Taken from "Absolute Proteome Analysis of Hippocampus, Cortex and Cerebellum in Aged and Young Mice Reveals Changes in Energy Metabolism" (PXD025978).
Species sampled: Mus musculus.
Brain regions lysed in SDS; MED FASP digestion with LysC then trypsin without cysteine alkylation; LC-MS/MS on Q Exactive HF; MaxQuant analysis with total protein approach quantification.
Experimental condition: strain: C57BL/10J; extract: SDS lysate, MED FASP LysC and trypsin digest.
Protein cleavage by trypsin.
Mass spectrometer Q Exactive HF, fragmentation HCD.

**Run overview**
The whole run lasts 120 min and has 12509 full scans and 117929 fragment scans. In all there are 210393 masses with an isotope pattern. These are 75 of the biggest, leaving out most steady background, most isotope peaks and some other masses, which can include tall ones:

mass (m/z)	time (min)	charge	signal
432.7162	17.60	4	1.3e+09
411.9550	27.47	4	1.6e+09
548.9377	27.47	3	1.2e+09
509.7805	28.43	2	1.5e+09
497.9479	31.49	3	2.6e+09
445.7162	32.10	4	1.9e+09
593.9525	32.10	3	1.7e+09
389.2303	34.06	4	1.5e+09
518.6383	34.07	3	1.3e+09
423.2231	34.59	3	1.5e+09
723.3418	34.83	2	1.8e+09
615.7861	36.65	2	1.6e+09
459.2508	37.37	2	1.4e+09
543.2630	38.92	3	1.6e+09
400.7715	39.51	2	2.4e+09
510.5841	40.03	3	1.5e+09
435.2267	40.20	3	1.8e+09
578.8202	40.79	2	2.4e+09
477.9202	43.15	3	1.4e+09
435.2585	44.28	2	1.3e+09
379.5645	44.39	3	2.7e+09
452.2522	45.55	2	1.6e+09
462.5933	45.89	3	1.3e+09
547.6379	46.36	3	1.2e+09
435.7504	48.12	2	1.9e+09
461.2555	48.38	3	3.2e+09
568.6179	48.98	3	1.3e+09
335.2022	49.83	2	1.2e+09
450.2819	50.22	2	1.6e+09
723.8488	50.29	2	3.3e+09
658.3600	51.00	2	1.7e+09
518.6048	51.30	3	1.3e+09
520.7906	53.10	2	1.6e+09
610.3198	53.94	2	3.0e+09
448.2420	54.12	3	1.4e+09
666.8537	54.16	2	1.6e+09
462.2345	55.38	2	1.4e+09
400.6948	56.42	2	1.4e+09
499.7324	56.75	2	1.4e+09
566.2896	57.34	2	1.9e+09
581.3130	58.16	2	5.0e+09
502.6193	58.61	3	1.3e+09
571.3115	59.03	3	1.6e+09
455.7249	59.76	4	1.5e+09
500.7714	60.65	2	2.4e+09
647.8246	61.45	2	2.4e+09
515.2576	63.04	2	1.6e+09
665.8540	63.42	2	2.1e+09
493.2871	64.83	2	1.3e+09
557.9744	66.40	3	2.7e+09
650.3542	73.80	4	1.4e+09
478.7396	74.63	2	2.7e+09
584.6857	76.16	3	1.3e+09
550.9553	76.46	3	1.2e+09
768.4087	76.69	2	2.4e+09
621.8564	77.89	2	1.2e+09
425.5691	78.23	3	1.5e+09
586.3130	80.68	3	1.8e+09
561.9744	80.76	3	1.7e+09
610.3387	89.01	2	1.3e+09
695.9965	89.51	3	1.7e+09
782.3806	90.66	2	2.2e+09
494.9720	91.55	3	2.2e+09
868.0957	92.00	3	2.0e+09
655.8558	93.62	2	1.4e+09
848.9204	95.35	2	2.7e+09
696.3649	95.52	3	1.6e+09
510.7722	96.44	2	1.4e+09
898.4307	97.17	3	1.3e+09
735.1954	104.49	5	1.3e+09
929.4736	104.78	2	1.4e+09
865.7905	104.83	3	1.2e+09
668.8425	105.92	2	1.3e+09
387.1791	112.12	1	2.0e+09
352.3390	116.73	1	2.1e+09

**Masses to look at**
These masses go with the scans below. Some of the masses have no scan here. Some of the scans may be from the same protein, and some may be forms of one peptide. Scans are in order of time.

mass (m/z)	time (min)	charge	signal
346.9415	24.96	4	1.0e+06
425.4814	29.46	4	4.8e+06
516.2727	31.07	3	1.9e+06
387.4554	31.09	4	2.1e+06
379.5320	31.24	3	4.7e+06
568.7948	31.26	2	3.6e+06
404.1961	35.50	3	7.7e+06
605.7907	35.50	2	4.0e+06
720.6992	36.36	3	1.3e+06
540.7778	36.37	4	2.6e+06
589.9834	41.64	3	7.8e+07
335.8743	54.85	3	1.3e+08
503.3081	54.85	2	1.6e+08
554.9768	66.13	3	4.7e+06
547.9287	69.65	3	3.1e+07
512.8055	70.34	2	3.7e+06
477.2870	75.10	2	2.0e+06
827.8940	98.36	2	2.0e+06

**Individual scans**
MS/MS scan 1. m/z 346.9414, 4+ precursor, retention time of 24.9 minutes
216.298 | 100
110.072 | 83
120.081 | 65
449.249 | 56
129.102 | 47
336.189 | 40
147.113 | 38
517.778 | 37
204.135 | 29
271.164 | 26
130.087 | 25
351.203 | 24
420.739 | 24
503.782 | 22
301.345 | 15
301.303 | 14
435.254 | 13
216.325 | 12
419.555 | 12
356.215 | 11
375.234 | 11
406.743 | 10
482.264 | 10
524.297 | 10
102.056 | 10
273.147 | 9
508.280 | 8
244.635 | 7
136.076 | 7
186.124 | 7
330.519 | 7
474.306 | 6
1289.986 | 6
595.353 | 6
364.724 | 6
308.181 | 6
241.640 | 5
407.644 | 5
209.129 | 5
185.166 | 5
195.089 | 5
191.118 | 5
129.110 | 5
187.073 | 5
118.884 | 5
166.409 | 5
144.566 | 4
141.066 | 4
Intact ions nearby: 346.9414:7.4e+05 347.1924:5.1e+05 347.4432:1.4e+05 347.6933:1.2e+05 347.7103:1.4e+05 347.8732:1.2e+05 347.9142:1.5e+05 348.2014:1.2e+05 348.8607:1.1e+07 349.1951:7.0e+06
Top candidate: RIRDLGEGHFGK
Assignment confidence: very high, 99%
Fragment annotation: 102.056 = immonium E | 110.072 = immonium H | 120.081 = immonium F | 129.102 = y1-H2O | 130.087 = y1-NH3 | 147.113 = y1 | 186.124 = y2-H2O | 187.073 = internal-GE | 195.089 = internal-GH | 204.135 = y2 | 244.635 = y4 2+ | 271.164 = b4 2+ | 273.147 = y5 2+ | 351.203 = y3 | 356.215 = b6 2+ | 420.739 = b7 2+ | 449.249 = b8 2+ | 517.778 = b9 2+ | 524.297 = b4-NH3

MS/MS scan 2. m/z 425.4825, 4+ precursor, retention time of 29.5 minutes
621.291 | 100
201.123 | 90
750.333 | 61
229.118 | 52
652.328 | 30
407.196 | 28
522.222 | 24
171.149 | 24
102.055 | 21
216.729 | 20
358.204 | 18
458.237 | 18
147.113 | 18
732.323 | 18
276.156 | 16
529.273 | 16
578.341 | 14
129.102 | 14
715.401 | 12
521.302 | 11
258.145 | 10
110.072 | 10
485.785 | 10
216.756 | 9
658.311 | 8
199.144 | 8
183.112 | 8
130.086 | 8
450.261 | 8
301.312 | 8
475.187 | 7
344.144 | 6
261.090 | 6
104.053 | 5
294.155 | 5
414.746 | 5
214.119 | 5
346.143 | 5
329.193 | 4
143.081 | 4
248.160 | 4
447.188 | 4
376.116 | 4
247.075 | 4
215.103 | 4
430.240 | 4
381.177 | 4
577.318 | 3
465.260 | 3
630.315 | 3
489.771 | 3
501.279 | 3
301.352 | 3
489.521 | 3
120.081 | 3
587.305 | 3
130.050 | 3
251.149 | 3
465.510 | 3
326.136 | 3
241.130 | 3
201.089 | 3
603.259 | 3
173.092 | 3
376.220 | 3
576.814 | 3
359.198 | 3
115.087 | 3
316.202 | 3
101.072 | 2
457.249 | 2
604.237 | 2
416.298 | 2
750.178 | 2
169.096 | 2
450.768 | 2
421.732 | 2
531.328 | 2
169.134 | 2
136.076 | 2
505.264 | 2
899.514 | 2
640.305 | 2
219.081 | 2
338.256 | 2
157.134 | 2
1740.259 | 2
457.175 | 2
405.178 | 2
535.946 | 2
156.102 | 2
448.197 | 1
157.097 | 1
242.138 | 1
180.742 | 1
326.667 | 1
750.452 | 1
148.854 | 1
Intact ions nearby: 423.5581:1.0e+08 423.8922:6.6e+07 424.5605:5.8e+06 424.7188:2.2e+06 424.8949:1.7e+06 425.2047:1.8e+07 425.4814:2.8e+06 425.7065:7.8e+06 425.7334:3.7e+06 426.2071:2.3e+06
Top candidate: TRAEAEAAAIHGARFK
Assignment confidence: very high, 99%
Fragment annotation: 102.055 = immonium E | 110.072 = immonium H | 120.081 = immonium F | 129.102 = y1-H2O | 130.086 = y1-NH3 | 147.113 = y1 | 241.130 = b2-NH3 | 329.193 = b3 | 358.204 = y6 2+ | 414.746 = y7 2+ | 430.240 = a4 | 450.261 = y8 2+ | 458.237 = b4 | 485.785 = y9 2+ | 501.279 = a5 | 521.302 = y10 2+ | 529.273 = b5 | 576.814 = y11-H2O 2+ | 577.318 = y11-H2O 2+ iso1 | 578.341 = y5 | 640.305 = b6-H2O | 658.311 = b6 | 715.401 = y6 | 899.514 = y8

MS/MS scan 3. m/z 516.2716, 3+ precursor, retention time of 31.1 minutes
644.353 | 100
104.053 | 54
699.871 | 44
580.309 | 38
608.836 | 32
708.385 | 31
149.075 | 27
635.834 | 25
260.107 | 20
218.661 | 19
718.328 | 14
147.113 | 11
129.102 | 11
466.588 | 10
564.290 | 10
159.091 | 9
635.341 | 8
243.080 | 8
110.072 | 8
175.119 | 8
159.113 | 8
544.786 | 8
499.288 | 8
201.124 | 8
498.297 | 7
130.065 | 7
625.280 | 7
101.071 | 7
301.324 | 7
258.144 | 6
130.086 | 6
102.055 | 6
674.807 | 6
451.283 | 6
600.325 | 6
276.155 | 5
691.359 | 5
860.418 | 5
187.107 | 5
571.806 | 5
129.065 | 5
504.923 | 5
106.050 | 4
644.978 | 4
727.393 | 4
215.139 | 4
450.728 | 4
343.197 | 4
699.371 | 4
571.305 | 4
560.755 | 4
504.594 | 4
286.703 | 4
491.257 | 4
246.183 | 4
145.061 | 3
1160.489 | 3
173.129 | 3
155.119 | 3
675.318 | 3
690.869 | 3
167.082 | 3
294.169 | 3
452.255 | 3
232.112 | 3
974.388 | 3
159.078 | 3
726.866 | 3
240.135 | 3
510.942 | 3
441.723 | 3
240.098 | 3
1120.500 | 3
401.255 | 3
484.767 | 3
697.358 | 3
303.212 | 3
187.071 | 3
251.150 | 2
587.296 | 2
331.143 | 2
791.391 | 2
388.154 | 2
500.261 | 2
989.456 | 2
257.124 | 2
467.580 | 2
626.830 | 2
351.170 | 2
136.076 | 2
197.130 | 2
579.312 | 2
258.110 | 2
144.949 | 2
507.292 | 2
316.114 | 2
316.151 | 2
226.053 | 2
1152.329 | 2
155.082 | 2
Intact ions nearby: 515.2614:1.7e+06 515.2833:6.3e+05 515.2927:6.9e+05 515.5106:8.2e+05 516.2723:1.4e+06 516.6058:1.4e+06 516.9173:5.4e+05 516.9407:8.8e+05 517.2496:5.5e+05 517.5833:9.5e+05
Top candidate: MQAGEEVTELRRK
Assignment confidence: very high, 99%
Fragment annotation: 101.071 = immonium Q | 102.055 = immonium E | 104.053 = immonium M | 129.065 = internal-AG | 129.102 = y1-H2O | 130.086 = y1-NH3 | 147.113 = y1 | 159.078 = internal-GE-CO | 173.129 = internal-VT-CO | 187.071 = internal-GE | 201.124 = internal-VT | 232.112 = a2 | 240.098 = internal-AGE-H2O | 243.080 = b2-NH3 | 257.124 = internal-QAG | 258.110 = internal-AGE | 260.107 = b2 | 286.703 = y4 2+ | 303.212 = y2 | 316.114 = internal-GEE | 331.143 = b3 | 451.283 = y7 2+ | 507.292 = y8-NH3 2+ | 571.806 = y9-NH3 2+ | 600.325 = y10-NH3 2+ | 608.836 = y10 2+ | 644.353 = y11 2+ | 699.871 = y12-NH3 2+ | 708.385 = y12 2+

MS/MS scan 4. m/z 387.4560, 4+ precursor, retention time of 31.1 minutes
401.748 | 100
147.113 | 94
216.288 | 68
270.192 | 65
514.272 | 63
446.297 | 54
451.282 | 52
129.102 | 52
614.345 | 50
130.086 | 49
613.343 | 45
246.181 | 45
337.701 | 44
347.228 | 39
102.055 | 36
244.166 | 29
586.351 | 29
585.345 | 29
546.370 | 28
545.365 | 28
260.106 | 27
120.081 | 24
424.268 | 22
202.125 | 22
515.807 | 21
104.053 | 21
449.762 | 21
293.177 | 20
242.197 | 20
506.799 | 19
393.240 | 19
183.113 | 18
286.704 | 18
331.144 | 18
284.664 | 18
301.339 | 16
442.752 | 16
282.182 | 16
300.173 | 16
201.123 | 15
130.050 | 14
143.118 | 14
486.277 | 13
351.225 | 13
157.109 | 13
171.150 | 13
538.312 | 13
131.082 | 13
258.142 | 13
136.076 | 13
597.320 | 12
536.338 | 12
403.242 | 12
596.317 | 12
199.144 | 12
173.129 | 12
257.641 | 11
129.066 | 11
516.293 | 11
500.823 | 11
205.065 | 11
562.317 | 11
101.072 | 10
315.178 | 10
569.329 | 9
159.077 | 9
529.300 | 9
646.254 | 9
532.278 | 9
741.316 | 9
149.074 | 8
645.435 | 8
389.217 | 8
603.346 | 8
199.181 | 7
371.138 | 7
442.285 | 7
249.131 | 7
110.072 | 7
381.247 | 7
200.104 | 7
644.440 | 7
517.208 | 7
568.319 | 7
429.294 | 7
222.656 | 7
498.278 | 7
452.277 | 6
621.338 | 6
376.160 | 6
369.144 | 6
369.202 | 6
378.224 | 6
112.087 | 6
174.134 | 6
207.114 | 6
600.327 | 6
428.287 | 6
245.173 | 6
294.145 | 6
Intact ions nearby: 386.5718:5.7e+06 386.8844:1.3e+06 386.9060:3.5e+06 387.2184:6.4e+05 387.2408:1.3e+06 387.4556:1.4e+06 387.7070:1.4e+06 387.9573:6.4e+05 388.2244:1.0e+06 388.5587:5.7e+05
Same neutral mass as scan 3, in a different charge state and at about the same time. Shared peaks include scan 3's b2, b3, y1, y4 2+ and y7 2+.
Top candidate: MQAGEEVTELRRK
Assignment confidence: very high, 99%
Fragment annotation: 101.072 = immonium Q | 102.055 = immonium E | 104.053 = immonium M | 112.087 = immonium R-NH3 | 129.102 = y1-H2O | 130.086 = y1-NH3 | 147.113 = y1 | 260.106 = b2 | 286.704 = y4 2+ | 331.144 = b3 | 351.225 = y5 2+ | 371.138 = b4-NH3 | 401.748 = y6 2+ | 442.285 = y3-NH3 | 451.282 = y7 2+ | 506.799 = y8-H2O 2+ | 515.807 = y8 2+ | 517.208 = b5 | 600.327 = y10-NH3 2+ | 646.254 = b6
Another precursor seems to contribute: SARAQVVVTVK [z=3] - 159.077 = b2 | 246.181 = y2 | 315.178 = b3 | 347.228 = y3 | 446.297 = y4 | 514.272 = b5 | 545.365 = y5 | 613.343 = b6

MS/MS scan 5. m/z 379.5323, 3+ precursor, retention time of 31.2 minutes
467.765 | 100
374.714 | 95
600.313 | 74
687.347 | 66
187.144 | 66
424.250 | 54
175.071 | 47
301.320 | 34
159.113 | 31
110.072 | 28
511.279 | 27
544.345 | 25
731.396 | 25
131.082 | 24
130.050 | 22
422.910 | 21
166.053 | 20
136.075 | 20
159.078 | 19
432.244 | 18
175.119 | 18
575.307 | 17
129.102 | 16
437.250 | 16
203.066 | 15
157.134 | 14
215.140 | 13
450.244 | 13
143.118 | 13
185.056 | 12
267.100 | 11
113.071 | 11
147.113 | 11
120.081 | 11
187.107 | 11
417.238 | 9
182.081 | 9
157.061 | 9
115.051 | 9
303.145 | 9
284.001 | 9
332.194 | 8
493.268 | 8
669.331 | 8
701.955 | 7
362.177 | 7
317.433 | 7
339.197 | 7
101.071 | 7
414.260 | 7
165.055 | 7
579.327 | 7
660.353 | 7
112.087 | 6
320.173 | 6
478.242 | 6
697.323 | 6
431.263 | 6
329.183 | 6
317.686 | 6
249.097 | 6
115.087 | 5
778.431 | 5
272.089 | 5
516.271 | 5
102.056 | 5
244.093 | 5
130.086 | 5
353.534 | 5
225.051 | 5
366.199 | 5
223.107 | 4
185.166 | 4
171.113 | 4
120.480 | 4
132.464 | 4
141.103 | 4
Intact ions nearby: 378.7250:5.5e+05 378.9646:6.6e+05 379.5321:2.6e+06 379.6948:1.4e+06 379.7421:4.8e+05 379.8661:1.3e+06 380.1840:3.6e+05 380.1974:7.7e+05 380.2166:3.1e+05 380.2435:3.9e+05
Top candidate: DSSVAARFQR
Assignment confidence: very high, 99%
Fragment annotation: 101.071 = immonium Q | 112.087 = immonium R-NH3 | 120.081 = immonium F | 143.118 = internal-VA-CO | 159.113 = internal-SV-CO | 171.113 = internal-VA | 175.071 = a2 | 175.119 = y1 | 185.056 = b2-H2O | 187.107 = internal-SV | 203.066 = b2 | 272.089 = b3-H2O | 329.183 = internal-SVAA | 339.197 = y5 2+ | 366.199 = y6-NH3 2+ | 374.714 = y6 2+ | 424.250 = y7 2+ | 450.244 = y3 | 467.765 = y8 2+ | 511.279 = y9 2+ | 660.353 = y5-NH3 | 669.331 = b7-H2O | 687.347 = b7 | 731.396 = y6-NH3

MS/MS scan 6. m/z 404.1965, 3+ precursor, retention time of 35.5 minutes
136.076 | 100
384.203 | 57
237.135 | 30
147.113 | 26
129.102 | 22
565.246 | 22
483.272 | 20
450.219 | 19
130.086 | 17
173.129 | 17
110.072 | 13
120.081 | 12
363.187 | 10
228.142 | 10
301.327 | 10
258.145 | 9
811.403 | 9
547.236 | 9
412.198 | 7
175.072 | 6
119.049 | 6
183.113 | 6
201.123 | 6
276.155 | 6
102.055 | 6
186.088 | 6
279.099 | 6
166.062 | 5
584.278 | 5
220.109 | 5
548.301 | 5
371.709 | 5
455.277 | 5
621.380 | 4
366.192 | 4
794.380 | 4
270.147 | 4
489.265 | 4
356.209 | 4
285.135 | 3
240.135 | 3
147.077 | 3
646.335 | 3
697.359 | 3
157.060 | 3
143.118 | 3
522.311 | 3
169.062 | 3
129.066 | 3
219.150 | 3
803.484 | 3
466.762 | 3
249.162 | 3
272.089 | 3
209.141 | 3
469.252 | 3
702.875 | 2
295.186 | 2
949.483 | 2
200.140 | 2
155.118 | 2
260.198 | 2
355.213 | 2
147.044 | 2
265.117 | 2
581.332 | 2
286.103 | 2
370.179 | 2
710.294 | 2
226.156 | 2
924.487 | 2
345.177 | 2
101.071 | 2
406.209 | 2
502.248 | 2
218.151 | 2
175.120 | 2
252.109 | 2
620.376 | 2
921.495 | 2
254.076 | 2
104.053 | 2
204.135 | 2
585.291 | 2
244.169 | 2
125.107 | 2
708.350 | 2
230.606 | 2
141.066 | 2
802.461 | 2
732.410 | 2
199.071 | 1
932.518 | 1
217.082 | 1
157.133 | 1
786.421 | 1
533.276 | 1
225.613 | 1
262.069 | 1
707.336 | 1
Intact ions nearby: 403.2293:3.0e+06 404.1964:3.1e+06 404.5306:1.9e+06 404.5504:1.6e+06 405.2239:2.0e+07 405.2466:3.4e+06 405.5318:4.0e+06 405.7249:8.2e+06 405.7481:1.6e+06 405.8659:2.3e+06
Top candidate: VHFVYDSSEK
Assignment confidence: very high, 99%
Fragment annotation: 102.055 = immonium E | 110.072 = immonium H | 120.081 = immonium F | 129.102 = y1-H2O | 130.086 = y1-NH3 | 136.076 = immonium Y | 147.077 = internal-SS-CO | 147.113 = y1 | 157.060 = internal-SS-H2O | 175.072 = internal-SS | 199.071 = internal-SE-H2O | 209.141 = a2 | 217.082 = internal-SE | 225.613 = y4 2+ | 237.135 = b2 | 258.145 = y2-H2O | 276.155 = y2 | 279.099 = internal-YD | 285.135 = internal-HF | 345.177 = y3-H2O | 356.209 = a3 | 363.187 = y3 | 366.192 = b3-H2O | 384.203 = b3 | 450.219 = y4 | 455.277 = a4 | 483.272 = b4 | 547.236 = y5-H2O | 565.246 = y5 | 646.335 = b5 | 710.294 = y6-H2O

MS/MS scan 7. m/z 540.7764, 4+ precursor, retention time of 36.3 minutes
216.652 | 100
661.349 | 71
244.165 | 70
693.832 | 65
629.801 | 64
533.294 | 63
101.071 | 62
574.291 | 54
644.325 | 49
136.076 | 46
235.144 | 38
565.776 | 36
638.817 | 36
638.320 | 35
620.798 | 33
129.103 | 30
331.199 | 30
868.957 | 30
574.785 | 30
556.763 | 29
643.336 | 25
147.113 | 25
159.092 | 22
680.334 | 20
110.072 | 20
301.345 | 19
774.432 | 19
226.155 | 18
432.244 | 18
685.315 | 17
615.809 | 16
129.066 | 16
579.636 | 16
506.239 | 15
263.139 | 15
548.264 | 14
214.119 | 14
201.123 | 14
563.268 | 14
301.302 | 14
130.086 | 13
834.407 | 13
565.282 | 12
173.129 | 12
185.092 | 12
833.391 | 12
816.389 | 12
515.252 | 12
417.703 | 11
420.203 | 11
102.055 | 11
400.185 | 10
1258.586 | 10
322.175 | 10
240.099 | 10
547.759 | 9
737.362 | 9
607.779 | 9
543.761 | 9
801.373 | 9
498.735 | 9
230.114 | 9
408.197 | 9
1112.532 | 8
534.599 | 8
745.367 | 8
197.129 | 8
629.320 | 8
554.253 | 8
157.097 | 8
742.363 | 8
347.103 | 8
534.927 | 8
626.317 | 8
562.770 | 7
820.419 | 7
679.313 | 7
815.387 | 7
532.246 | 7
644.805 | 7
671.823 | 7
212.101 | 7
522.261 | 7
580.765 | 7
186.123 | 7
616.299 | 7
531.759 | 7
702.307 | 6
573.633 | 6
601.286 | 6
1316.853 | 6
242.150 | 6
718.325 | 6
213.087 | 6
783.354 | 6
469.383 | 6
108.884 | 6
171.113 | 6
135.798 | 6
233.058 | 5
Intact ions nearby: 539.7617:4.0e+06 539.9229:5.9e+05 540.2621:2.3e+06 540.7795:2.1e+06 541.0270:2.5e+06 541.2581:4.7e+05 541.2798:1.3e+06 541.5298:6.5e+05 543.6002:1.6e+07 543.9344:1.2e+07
Top candidate: VYWHREGTTQQLQTTSPK
Assignment confidence: very high, 99%
Fragment annotation: 101.071 = immonium Q | 102.055 = immonium E | 110.072 = immonium H | 129.103 = y1-H2O | 130.086 = y1-NH3 | 136.076 = immonium Y | 147.113 = y1 | 157.097 = y3-H2O 2+ | 159.092 = immonium W | 185.092 = internal-SP | 212.101 = internal-TQ-H2O | 226.155 = y2-H2O | 230.114 = internal-TQ | 235.144 = a2 | 242.150 = internal-QL | 244.165 = y2 | 263.139 = b2 | 322.175 = y6-H2O 2+ | 331.199 = y3 | 420.203 = b10 3+ | 432.244 = y4 | 506.239 = b8-H2O 2+ | 515.252 = b8 2+ | 533.294 = y5 | 556.763 = b9-H2O 2+ | 565.776 = b9 2+ | 620.798 = b10-H2O 2+ | 629.801 = b10 2+ | 643.336 = y6-H2O | 644.325 = y6-NH3 | 661.349 = y6 | 685.315 = b11-NH3 2+ | 693.832 = b11 2+ | 774.432 = y7 | 1112.532 = b9-H2O | 1258.586 = b10

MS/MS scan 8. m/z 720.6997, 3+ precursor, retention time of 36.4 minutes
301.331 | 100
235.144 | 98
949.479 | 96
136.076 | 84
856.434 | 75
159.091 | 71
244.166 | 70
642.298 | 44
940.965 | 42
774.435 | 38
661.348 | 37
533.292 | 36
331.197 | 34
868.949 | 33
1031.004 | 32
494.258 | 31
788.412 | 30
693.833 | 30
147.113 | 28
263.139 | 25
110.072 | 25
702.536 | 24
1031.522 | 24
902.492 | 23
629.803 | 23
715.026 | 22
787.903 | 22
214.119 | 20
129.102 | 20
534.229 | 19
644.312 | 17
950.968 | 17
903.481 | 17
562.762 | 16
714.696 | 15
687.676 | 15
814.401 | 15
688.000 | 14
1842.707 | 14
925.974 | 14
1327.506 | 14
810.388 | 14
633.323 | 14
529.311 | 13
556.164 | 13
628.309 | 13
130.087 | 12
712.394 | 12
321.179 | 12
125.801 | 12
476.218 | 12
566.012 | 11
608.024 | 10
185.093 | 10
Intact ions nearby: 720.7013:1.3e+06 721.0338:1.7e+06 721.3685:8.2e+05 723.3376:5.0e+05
Same neutral mass as scan 7, in a different charge state and at about the same time. Shared peaks include scan 7's b10 2+, b11 2+, y1, y2, y3, y5, y6 and y7.
Top candidate: VYWHREGTTQQLQTTSPK
Assignment confidence: very high, 99%
Fragment annotation: 110.072 = immonium H | 129.102 = y1-H2O | 130.087 = y1-NH3 | 136.076 = immonium Y | 147.113 = y1 | 159.091 = immonium W | 185.093 = internal-SP | 235.144 = a2 | 244.166 = y2 | 263.139 = b2 | 331.197 = y3 | 533.292 = y5 | 629.803 = b10 2+ | 633.323 = y16 3+ | 661.348 = y6 | 687.676 = y17 3+ | 693.833 = b11 2+ | 714.696 = precursor-H2O 3+ | 715.026 = precursor-NH3 3+ | 774.435 = y7 | 787.903 = y14 2+ | 814.401 = b13 2+ | 856.434 = y15 2+ | 902.492 = y8 | 940.965 = y16-NH3 2+ | 949.479 = y16 2+ | 1031.004 = y17 2+

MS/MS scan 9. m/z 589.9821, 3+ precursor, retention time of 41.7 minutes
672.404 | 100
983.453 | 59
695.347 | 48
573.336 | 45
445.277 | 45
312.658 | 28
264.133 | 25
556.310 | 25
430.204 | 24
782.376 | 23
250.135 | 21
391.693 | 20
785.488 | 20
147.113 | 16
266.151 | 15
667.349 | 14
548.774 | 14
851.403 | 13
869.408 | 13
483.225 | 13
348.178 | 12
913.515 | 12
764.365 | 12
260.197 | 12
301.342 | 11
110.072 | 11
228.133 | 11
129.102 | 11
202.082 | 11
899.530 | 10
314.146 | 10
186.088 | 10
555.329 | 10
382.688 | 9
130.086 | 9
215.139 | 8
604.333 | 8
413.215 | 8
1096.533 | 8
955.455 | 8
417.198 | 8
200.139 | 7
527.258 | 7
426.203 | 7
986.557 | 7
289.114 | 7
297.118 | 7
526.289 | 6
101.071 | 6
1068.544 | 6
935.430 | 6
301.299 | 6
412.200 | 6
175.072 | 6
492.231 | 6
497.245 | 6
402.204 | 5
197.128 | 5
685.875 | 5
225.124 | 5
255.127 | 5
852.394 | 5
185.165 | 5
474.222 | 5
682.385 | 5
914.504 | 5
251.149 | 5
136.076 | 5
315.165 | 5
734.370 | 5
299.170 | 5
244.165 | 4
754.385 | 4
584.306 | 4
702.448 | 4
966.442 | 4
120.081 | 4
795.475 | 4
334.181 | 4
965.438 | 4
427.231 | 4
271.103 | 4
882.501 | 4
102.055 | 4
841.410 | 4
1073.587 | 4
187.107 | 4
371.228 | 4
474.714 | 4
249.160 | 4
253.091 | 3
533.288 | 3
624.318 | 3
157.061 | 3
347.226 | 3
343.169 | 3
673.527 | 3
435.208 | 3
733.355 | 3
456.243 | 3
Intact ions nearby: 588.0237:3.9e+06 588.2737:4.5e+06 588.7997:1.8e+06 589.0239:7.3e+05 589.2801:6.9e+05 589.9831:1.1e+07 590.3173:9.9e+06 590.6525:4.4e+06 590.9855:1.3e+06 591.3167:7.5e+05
Top candidate: MEPTAPDLQLVPEVTK
Assignment confidence: low, 40%
Fragment annotation: 101.071 = immonium Q | 102.055 = immonium E | 129.102 = y1-H2O | 130.086 = y1-NH3 | 147.113 = y1 | 347.226 = y3 | 584.306 = precursor-NH3 3+ | 672.404 = y6 | 785.488 = y7 | 955.455 = a9 | 965.438 = b9-H2O | 966.442 = b9-NH3 | 983.453 = b9 | 1068.544 = a10 | 1096.533 = b10

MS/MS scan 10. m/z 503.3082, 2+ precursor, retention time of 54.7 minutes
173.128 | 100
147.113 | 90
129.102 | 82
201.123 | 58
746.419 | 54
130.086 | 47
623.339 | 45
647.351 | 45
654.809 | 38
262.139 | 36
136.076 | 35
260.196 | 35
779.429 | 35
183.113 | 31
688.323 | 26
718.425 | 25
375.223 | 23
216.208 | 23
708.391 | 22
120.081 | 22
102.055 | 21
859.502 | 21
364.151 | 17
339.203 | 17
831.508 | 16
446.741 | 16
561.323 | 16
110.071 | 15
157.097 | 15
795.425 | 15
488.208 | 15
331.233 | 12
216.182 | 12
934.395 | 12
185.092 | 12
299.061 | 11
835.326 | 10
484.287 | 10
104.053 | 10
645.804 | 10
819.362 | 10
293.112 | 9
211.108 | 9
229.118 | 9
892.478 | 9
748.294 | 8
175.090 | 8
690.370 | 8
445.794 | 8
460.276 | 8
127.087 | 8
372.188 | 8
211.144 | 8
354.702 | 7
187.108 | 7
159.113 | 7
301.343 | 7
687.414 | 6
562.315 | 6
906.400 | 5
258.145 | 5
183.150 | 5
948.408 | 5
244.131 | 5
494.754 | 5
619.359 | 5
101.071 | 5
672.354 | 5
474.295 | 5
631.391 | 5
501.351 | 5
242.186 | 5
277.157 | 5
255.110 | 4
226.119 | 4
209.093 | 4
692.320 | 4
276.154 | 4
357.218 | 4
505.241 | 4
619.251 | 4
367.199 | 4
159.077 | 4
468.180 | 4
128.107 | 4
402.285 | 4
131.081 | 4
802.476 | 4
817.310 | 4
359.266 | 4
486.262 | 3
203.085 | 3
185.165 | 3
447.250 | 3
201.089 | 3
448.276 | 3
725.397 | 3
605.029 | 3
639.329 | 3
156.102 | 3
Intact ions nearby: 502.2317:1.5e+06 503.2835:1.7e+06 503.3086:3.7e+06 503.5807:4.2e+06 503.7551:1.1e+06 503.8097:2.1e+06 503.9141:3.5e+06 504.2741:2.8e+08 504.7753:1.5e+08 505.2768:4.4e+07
Top candidate: DRVLYVLK
Assignment confidence: high, 90%
Fragment annotation: 129.102 = y1-H2O | 130.086 = y1-NH3 | 136.076 = immonium Y | 147.113 = y1 | 242.186 = y2-H2O | 255.110 = b2-NH3 | 260.196 = y2 | 359.266 = y3 | 445.794 = y7 2+ | 484.287 = b4 | 619.359 = a5 | 647.351 = b5 | 718.425 = a6 | 746.419 = b6 | 831.508 = a7 | 859.502 = b7
Another precursor seems to contribute: EVGVYEALK [z=2] - 229.118 = b2 | 331.233 = y3 | 460.276 = y4 | 623.339 = y5 | 779.429 = y7

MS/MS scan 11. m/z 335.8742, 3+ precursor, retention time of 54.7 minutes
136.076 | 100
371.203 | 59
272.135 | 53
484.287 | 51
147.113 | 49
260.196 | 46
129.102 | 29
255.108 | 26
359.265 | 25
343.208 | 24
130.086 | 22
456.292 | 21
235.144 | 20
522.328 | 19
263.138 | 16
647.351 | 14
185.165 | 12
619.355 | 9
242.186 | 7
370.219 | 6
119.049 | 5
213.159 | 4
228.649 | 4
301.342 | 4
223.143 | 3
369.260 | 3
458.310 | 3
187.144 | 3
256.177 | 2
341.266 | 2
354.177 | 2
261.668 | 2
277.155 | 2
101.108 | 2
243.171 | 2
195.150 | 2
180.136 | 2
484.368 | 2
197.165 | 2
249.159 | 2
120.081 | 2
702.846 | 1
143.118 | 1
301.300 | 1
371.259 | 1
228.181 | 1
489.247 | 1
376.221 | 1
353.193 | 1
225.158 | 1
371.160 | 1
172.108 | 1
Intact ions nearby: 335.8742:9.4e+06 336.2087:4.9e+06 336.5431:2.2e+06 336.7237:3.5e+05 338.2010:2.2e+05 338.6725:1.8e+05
Same neutral mass as scan 10, at another charge and at about the same time. The peaks in common include that scan's b4, b5, y1, y2 and y3.
Top candidate: DRVLYVLK
Assignment confidence: very high, 99%
Fragment annotation: 101.108 = immonium K | 129.102 = y1-H2O | 130.086 = y1-NH3 | 136.076 = immonium Y | 147.113 = y1 | 180.136 = y3 2+ | 185.165 = internal-VL-CO | 213.159 = internal-VL | 228.181 = internal-RV-CO | 235.144 = internal-YV-CO | 242.186 = y2-H2O | 243.171 = y2-NH3 | 249.159 = internal-LY-CO | 255.108 = b2-NH3 | 256.177 = internal-RV | 260.196 = y2 | 261.668 = y4 2+ | 263.138 = internal-YV | 272.135 = b2 | 277.155 = internal-LY | 343.208 = a3 | 353.193 = b3-H2O | 354.177 = b3-NH3 | 359.265 = y3 | 369.260 = internal-RVL | 371.203 = b3 | 376.221 = internal-VLY | 456.292 = a4 | 484.287 = b4 | 522.328 = y4 | 619.355 = a5 | 647.351 = b5

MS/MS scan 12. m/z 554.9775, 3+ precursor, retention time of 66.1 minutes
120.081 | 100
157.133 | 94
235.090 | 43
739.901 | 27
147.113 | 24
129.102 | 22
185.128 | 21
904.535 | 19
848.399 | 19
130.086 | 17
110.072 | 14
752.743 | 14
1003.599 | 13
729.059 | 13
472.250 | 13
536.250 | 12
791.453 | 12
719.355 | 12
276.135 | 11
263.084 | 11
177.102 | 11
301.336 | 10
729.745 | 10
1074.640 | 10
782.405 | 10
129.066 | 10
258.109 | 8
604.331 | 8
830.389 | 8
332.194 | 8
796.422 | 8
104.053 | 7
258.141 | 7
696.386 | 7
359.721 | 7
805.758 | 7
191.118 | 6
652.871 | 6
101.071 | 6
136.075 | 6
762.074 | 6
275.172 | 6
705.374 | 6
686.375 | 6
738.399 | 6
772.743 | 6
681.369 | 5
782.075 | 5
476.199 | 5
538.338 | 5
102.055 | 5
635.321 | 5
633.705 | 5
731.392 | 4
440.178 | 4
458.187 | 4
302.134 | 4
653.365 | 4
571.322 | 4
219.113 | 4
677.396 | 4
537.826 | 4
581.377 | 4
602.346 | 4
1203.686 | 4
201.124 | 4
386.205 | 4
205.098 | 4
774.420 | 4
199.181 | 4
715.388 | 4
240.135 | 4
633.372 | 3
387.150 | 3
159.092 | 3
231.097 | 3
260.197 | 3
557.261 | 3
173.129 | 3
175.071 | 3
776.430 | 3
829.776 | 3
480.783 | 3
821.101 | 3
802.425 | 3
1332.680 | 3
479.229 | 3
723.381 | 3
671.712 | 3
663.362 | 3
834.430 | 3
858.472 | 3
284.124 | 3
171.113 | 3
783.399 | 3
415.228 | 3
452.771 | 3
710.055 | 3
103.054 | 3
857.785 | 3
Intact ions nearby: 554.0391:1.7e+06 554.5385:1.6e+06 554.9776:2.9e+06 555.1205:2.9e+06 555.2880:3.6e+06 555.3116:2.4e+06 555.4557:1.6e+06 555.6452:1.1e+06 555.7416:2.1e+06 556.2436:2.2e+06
Top candidate: AISSTEAVLNNRFIK
Assignment confidence: very high, 99%
Fragment annotation: 102.055 = immonium E | 120.081 = immonium F | 129.102 = y1-H2O | 130.086 = y1-NH3 | 147.113 = y1 | 157.133 = a2 | 171.113 = internal-AV | 173.129 = internal-IS-CO | 175.071 = internal-SS | 185.128 = b2 | 201.124 = internal-IS | 231.097 = internal-TE | 260.197 = y2 | 284.124 = internal-TEA-H2O | 302.134 = internal-TEA | 452.771 = y7 2+ | 537.826 = y9 2+ | 602.346 = y10 2+ | 652.871 = y11 2+ | 696.386 = y12 2+ | 731.392 = y13-NH3 2+ | 739.901 = y13 2+ | 774.420 = y6-NH3 | 791.453 = y6 | 904.535 = y7 | 1003.599 = y8 | 1074.640 = y9 | 1203.686 = y10

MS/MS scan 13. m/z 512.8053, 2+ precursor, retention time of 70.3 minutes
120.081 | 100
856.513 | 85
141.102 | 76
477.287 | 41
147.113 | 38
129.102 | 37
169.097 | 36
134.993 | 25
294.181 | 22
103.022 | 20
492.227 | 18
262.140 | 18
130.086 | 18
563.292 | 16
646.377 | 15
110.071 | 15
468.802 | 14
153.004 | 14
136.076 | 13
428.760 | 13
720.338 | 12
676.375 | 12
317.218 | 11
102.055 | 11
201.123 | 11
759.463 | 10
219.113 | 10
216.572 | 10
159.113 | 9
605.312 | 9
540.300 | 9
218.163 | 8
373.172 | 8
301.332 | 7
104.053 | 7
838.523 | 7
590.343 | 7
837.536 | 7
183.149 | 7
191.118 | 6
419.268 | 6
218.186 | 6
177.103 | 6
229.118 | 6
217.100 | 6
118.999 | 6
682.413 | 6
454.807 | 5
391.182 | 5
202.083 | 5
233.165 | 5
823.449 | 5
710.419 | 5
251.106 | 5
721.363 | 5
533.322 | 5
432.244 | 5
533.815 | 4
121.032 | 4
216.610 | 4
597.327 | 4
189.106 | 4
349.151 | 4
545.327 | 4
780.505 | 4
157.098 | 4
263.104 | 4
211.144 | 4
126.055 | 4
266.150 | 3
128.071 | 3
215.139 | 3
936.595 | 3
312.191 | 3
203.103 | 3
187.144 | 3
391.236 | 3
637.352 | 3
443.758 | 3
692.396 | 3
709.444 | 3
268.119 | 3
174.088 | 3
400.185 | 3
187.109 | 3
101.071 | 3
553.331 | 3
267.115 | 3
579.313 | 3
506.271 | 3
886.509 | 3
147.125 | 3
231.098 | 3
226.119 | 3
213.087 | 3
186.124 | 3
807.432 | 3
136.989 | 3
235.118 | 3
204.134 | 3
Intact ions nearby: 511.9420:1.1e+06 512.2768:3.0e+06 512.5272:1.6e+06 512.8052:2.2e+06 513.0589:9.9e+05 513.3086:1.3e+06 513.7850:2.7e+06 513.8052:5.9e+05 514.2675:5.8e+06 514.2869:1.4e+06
Top candidate: APPLTLDGIK
Assignment confidence: very high, 98%
Fragment annotation: 129.102 = y1-H2O | 130.086 = y1-NH3 | 141.102 = a2 | 147.113 = y1 | 169.097 = b2 | 266.150 = b3 | 294.181 = internal-PLT-H2O | 312.191 = internal-PLT | 317.218 = y3 | 428.760 = y8 2+ | 432.244 = y4 | 477.287 = y9 2+ | 540.300 = internal-PLTLD | 545.327 = y5 | 597.327 = internal-PLTLDG | 637.352 = internal-PPLTLD | 646.377 = y6 | 759.463 = y7 | 856.513 = y8

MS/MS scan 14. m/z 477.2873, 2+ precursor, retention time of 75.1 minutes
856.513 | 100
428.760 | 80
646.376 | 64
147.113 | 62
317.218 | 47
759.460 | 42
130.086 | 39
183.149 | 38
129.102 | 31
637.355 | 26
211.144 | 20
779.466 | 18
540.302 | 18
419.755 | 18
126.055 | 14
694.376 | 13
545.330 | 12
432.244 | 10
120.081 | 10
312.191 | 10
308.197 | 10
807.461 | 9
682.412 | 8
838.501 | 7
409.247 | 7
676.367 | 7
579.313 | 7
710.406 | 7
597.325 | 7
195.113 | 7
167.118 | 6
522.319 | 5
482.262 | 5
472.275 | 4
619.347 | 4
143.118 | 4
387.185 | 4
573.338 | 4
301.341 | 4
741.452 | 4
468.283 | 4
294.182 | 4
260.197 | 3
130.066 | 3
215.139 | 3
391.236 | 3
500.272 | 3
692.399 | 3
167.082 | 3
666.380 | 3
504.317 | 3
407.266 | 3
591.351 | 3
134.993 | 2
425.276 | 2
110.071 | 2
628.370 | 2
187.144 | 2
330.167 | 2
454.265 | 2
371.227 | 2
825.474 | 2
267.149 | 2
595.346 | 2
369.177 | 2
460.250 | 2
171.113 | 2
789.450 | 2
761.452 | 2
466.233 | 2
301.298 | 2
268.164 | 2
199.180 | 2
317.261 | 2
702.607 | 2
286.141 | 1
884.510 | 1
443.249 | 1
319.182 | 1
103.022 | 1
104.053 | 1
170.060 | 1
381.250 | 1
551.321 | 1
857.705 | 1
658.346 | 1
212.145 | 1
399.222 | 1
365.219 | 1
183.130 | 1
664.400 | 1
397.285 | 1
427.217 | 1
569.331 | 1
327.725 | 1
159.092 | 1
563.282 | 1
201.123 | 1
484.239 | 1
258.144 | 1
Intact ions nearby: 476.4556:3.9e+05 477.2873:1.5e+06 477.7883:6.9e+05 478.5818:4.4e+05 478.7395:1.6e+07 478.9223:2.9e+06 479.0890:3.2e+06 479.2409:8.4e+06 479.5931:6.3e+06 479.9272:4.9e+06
Compared with scan 13, this peptide measures about 71.04 Da lighter. The peaks in common include that scan's y1, y3, y4, y5, y6, y7, y8 and y8 2+. Shifted by that mass: scan 13's b3 to 195.113 (b2 here).
Top candidate: PPLTLDGIK
Assignment confidence: very high, 99%
Fragment annotation: 129.102 = y1-H2O | 130.086 = y1-NH3 | 143.118 = internal-GI-CO | 147.113 = y1 | 167.118 = a2 | 171.113 = internal-GI | 183.149 = internal-PL-CO | 187.144 = internal-LT-CO | 195.113 = b2 | 211.144 = internal-PL | 212.145 = internal-PL iso1 | 215.139 = internal-LT | 260.197 = y2 | 286.141 = internal-LDG | 294.182 = internal-PLT-H2O | 308.197 = b3 | 312.191 = internal-PLT | 317.218 = y3 | 330.167 = internal-TLD | 371.227 = y7-H2O 2+ | 381.250 = a4 | 387.185 = internal-TLDG | 391.236 = b4-H2O | 399.222 = internal-LDGI | 409.247 = b4 | 419.755 = y8-H2O 2+ | 425.276 = internal-PLTL | 428.760 = y8 2+ | 432.244 = y4 | 443.249 = internal-LTLD | 468.283 = precursor-H2O 2+ | 504.317 = b5-H2O | 540.302 = internal-PLTLD | 545.330 = y5 | 597.325 = internal-PLTLDG | 619.347 = b6-H2O | 628.370 = y6-H2O | 637.355 = b6 | 646.376 = y6 | 666.380 = a7 | 676.367 = b7-H2O | 694.376 = b7 | 741.452 = y7-H2O | 759.460 = y7 | 779.466 = a8 | 789.450 = b8-H2O | 807.461 = b8 | 838.501 = y8-H2O | 856.513 = y8

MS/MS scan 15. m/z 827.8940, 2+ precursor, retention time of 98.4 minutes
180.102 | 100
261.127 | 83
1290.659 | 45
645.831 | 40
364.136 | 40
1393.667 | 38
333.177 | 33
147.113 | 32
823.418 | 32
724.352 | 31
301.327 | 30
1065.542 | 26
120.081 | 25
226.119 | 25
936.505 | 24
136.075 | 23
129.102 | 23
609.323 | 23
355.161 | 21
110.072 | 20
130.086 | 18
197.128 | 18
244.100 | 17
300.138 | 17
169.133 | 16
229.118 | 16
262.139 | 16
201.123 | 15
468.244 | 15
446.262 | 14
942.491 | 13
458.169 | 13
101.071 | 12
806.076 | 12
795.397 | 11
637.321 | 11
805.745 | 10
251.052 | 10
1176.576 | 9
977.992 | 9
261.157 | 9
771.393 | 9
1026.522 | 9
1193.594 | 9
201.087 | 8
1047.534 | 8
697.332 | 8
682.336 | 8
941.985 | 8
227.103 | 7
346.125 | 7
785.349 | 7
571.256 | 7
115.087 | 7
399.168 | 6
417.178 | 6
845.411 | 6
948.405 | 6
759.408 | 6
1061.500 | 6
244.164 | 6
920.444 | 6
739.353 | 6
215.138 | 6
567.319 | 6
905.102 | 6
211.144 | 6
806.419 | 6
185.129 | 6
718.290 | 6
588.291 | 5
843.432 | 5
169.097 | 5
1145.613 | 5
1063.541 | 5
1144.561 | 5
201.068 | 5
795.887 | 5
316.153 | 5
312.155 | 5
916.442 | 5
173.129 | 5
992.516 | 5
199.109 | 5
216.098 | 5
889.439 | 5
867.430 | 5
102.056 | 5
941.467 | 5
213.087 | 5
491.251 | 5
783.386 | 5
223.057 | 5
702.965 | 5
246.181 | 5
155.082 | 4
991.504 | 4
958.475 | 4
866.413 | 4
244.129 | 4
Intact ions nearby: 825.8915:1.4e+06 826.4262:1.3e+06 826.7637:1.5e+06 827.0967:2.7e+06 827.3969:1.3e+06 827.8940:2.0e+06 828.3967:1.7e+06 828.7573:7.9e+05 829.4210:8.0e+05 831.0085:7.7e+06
Top candidate: LM(ox)CPQEIVDYIADK picked at isotope +1
Assignment confidence: very high, 99%
Fragment annotation: 101.071 = immonium Q | 102.056 = immonium E | 129.102 = y1-H2O | 130.086 = y1-NH3 | 136.075 = immonium Y | 147.113 = y1 | 185.129 = internal-IA | 197.128 = b2-CH4SO | 201.068 = internal-CP | 223.057 = internal-M(ox)C-CO | 226.119 = internal-PQ | 244.129 = y2-H2O | 251.052 = internal-M(ox)C | 261.127 = b2 | 262.139 = y2 | 300.138 = b3-CH4SO | 316.153 = y3-NH3 | 333.177 = y3 | 346.125 = b3-H2O | 355.161 = internal-PQE | 364.136 = b3 | 446.262 = y4 | 458.169 = internal-CPQE | 468.244 = internal-PQEI | 491.251 = internal-IVDY | 609.323 = y5 | 637.321 = y11-NH3 2+ | 645.831 = y11 2+ | 682.336 = internal-PQEIVD | 697.332 = y12 2+ | 718.290 = b6 | 724.352 = y6 | 795.397 = precursor-CH4SO 2+ | 823.418 = y7 | 936.505 = y8 | 1047.534 = y9-H2O | 1065.542 = y9 | 1176.576 = y10-NH3 | 1193.594 = y10 | 1290.659 = y11 | 1393.667 = y12

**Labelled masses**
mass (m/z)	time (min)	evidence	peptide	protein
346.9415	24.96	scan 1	RIRDLGEGHFGK	Jak1
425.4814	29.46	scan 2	TRAEAEAAAIHGARFK	Rbm26
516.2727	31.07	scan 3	MQAGEEVTELRRK	Rbm26
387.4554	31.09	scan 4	MQAGEEVTELRRK	Rbm26
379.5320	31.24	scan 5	DSSVAARFQR	Nudt21
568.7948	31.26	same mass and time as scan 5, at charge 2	DSSVAARFQR	Nudt21
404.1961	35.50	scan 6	VHFVYDSSEK	Lamp5
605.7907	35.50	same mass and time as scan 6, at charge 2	VHFVYDSSEK	Lamp5
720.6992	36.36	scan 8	VYWHREGTTQQLQTTSPK	Rbm26
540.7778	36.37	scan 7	VYWHREGTTQQLQTTSPK	Rbm26
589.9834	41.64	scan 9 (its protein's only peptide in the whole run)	MEPTAPDLQLVPEVTK (only a guess)	Tmprss9, if the peptide is right (rests on one peptide)
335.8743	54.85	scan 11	DRVLYVLK	Ndufab1
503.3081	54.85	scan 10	DRVLYVLK	Ndufab1
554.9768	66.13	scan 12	AISSTEAVLNNRFIK	Rbm26
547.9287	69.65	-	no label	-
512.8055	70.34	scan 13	APPLTLDGIK	Ndufab1
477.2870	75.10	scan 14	PPLTLDGIK	Ndufab1
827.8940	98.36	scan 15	LM(ox)CPQEIVDYIADK picked at isotope +1	Ndufab1

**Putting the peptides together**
- Scans 2, 3, 4, 7, 8 and 12: 4 peptides of RNA-binding protein 26 (Rbm26, Q6NZN0). These scans cover residues 591-623, 830-842 and 939-954 of its 1012 residues.
- Scans 10, 11, 13, 14 and 15: 4 peptides of Acyl carrier protein, mitochondrial (Ndufab1, Q9CR21). These scans cover residues 71-88 and 138-151 of its 156 residues.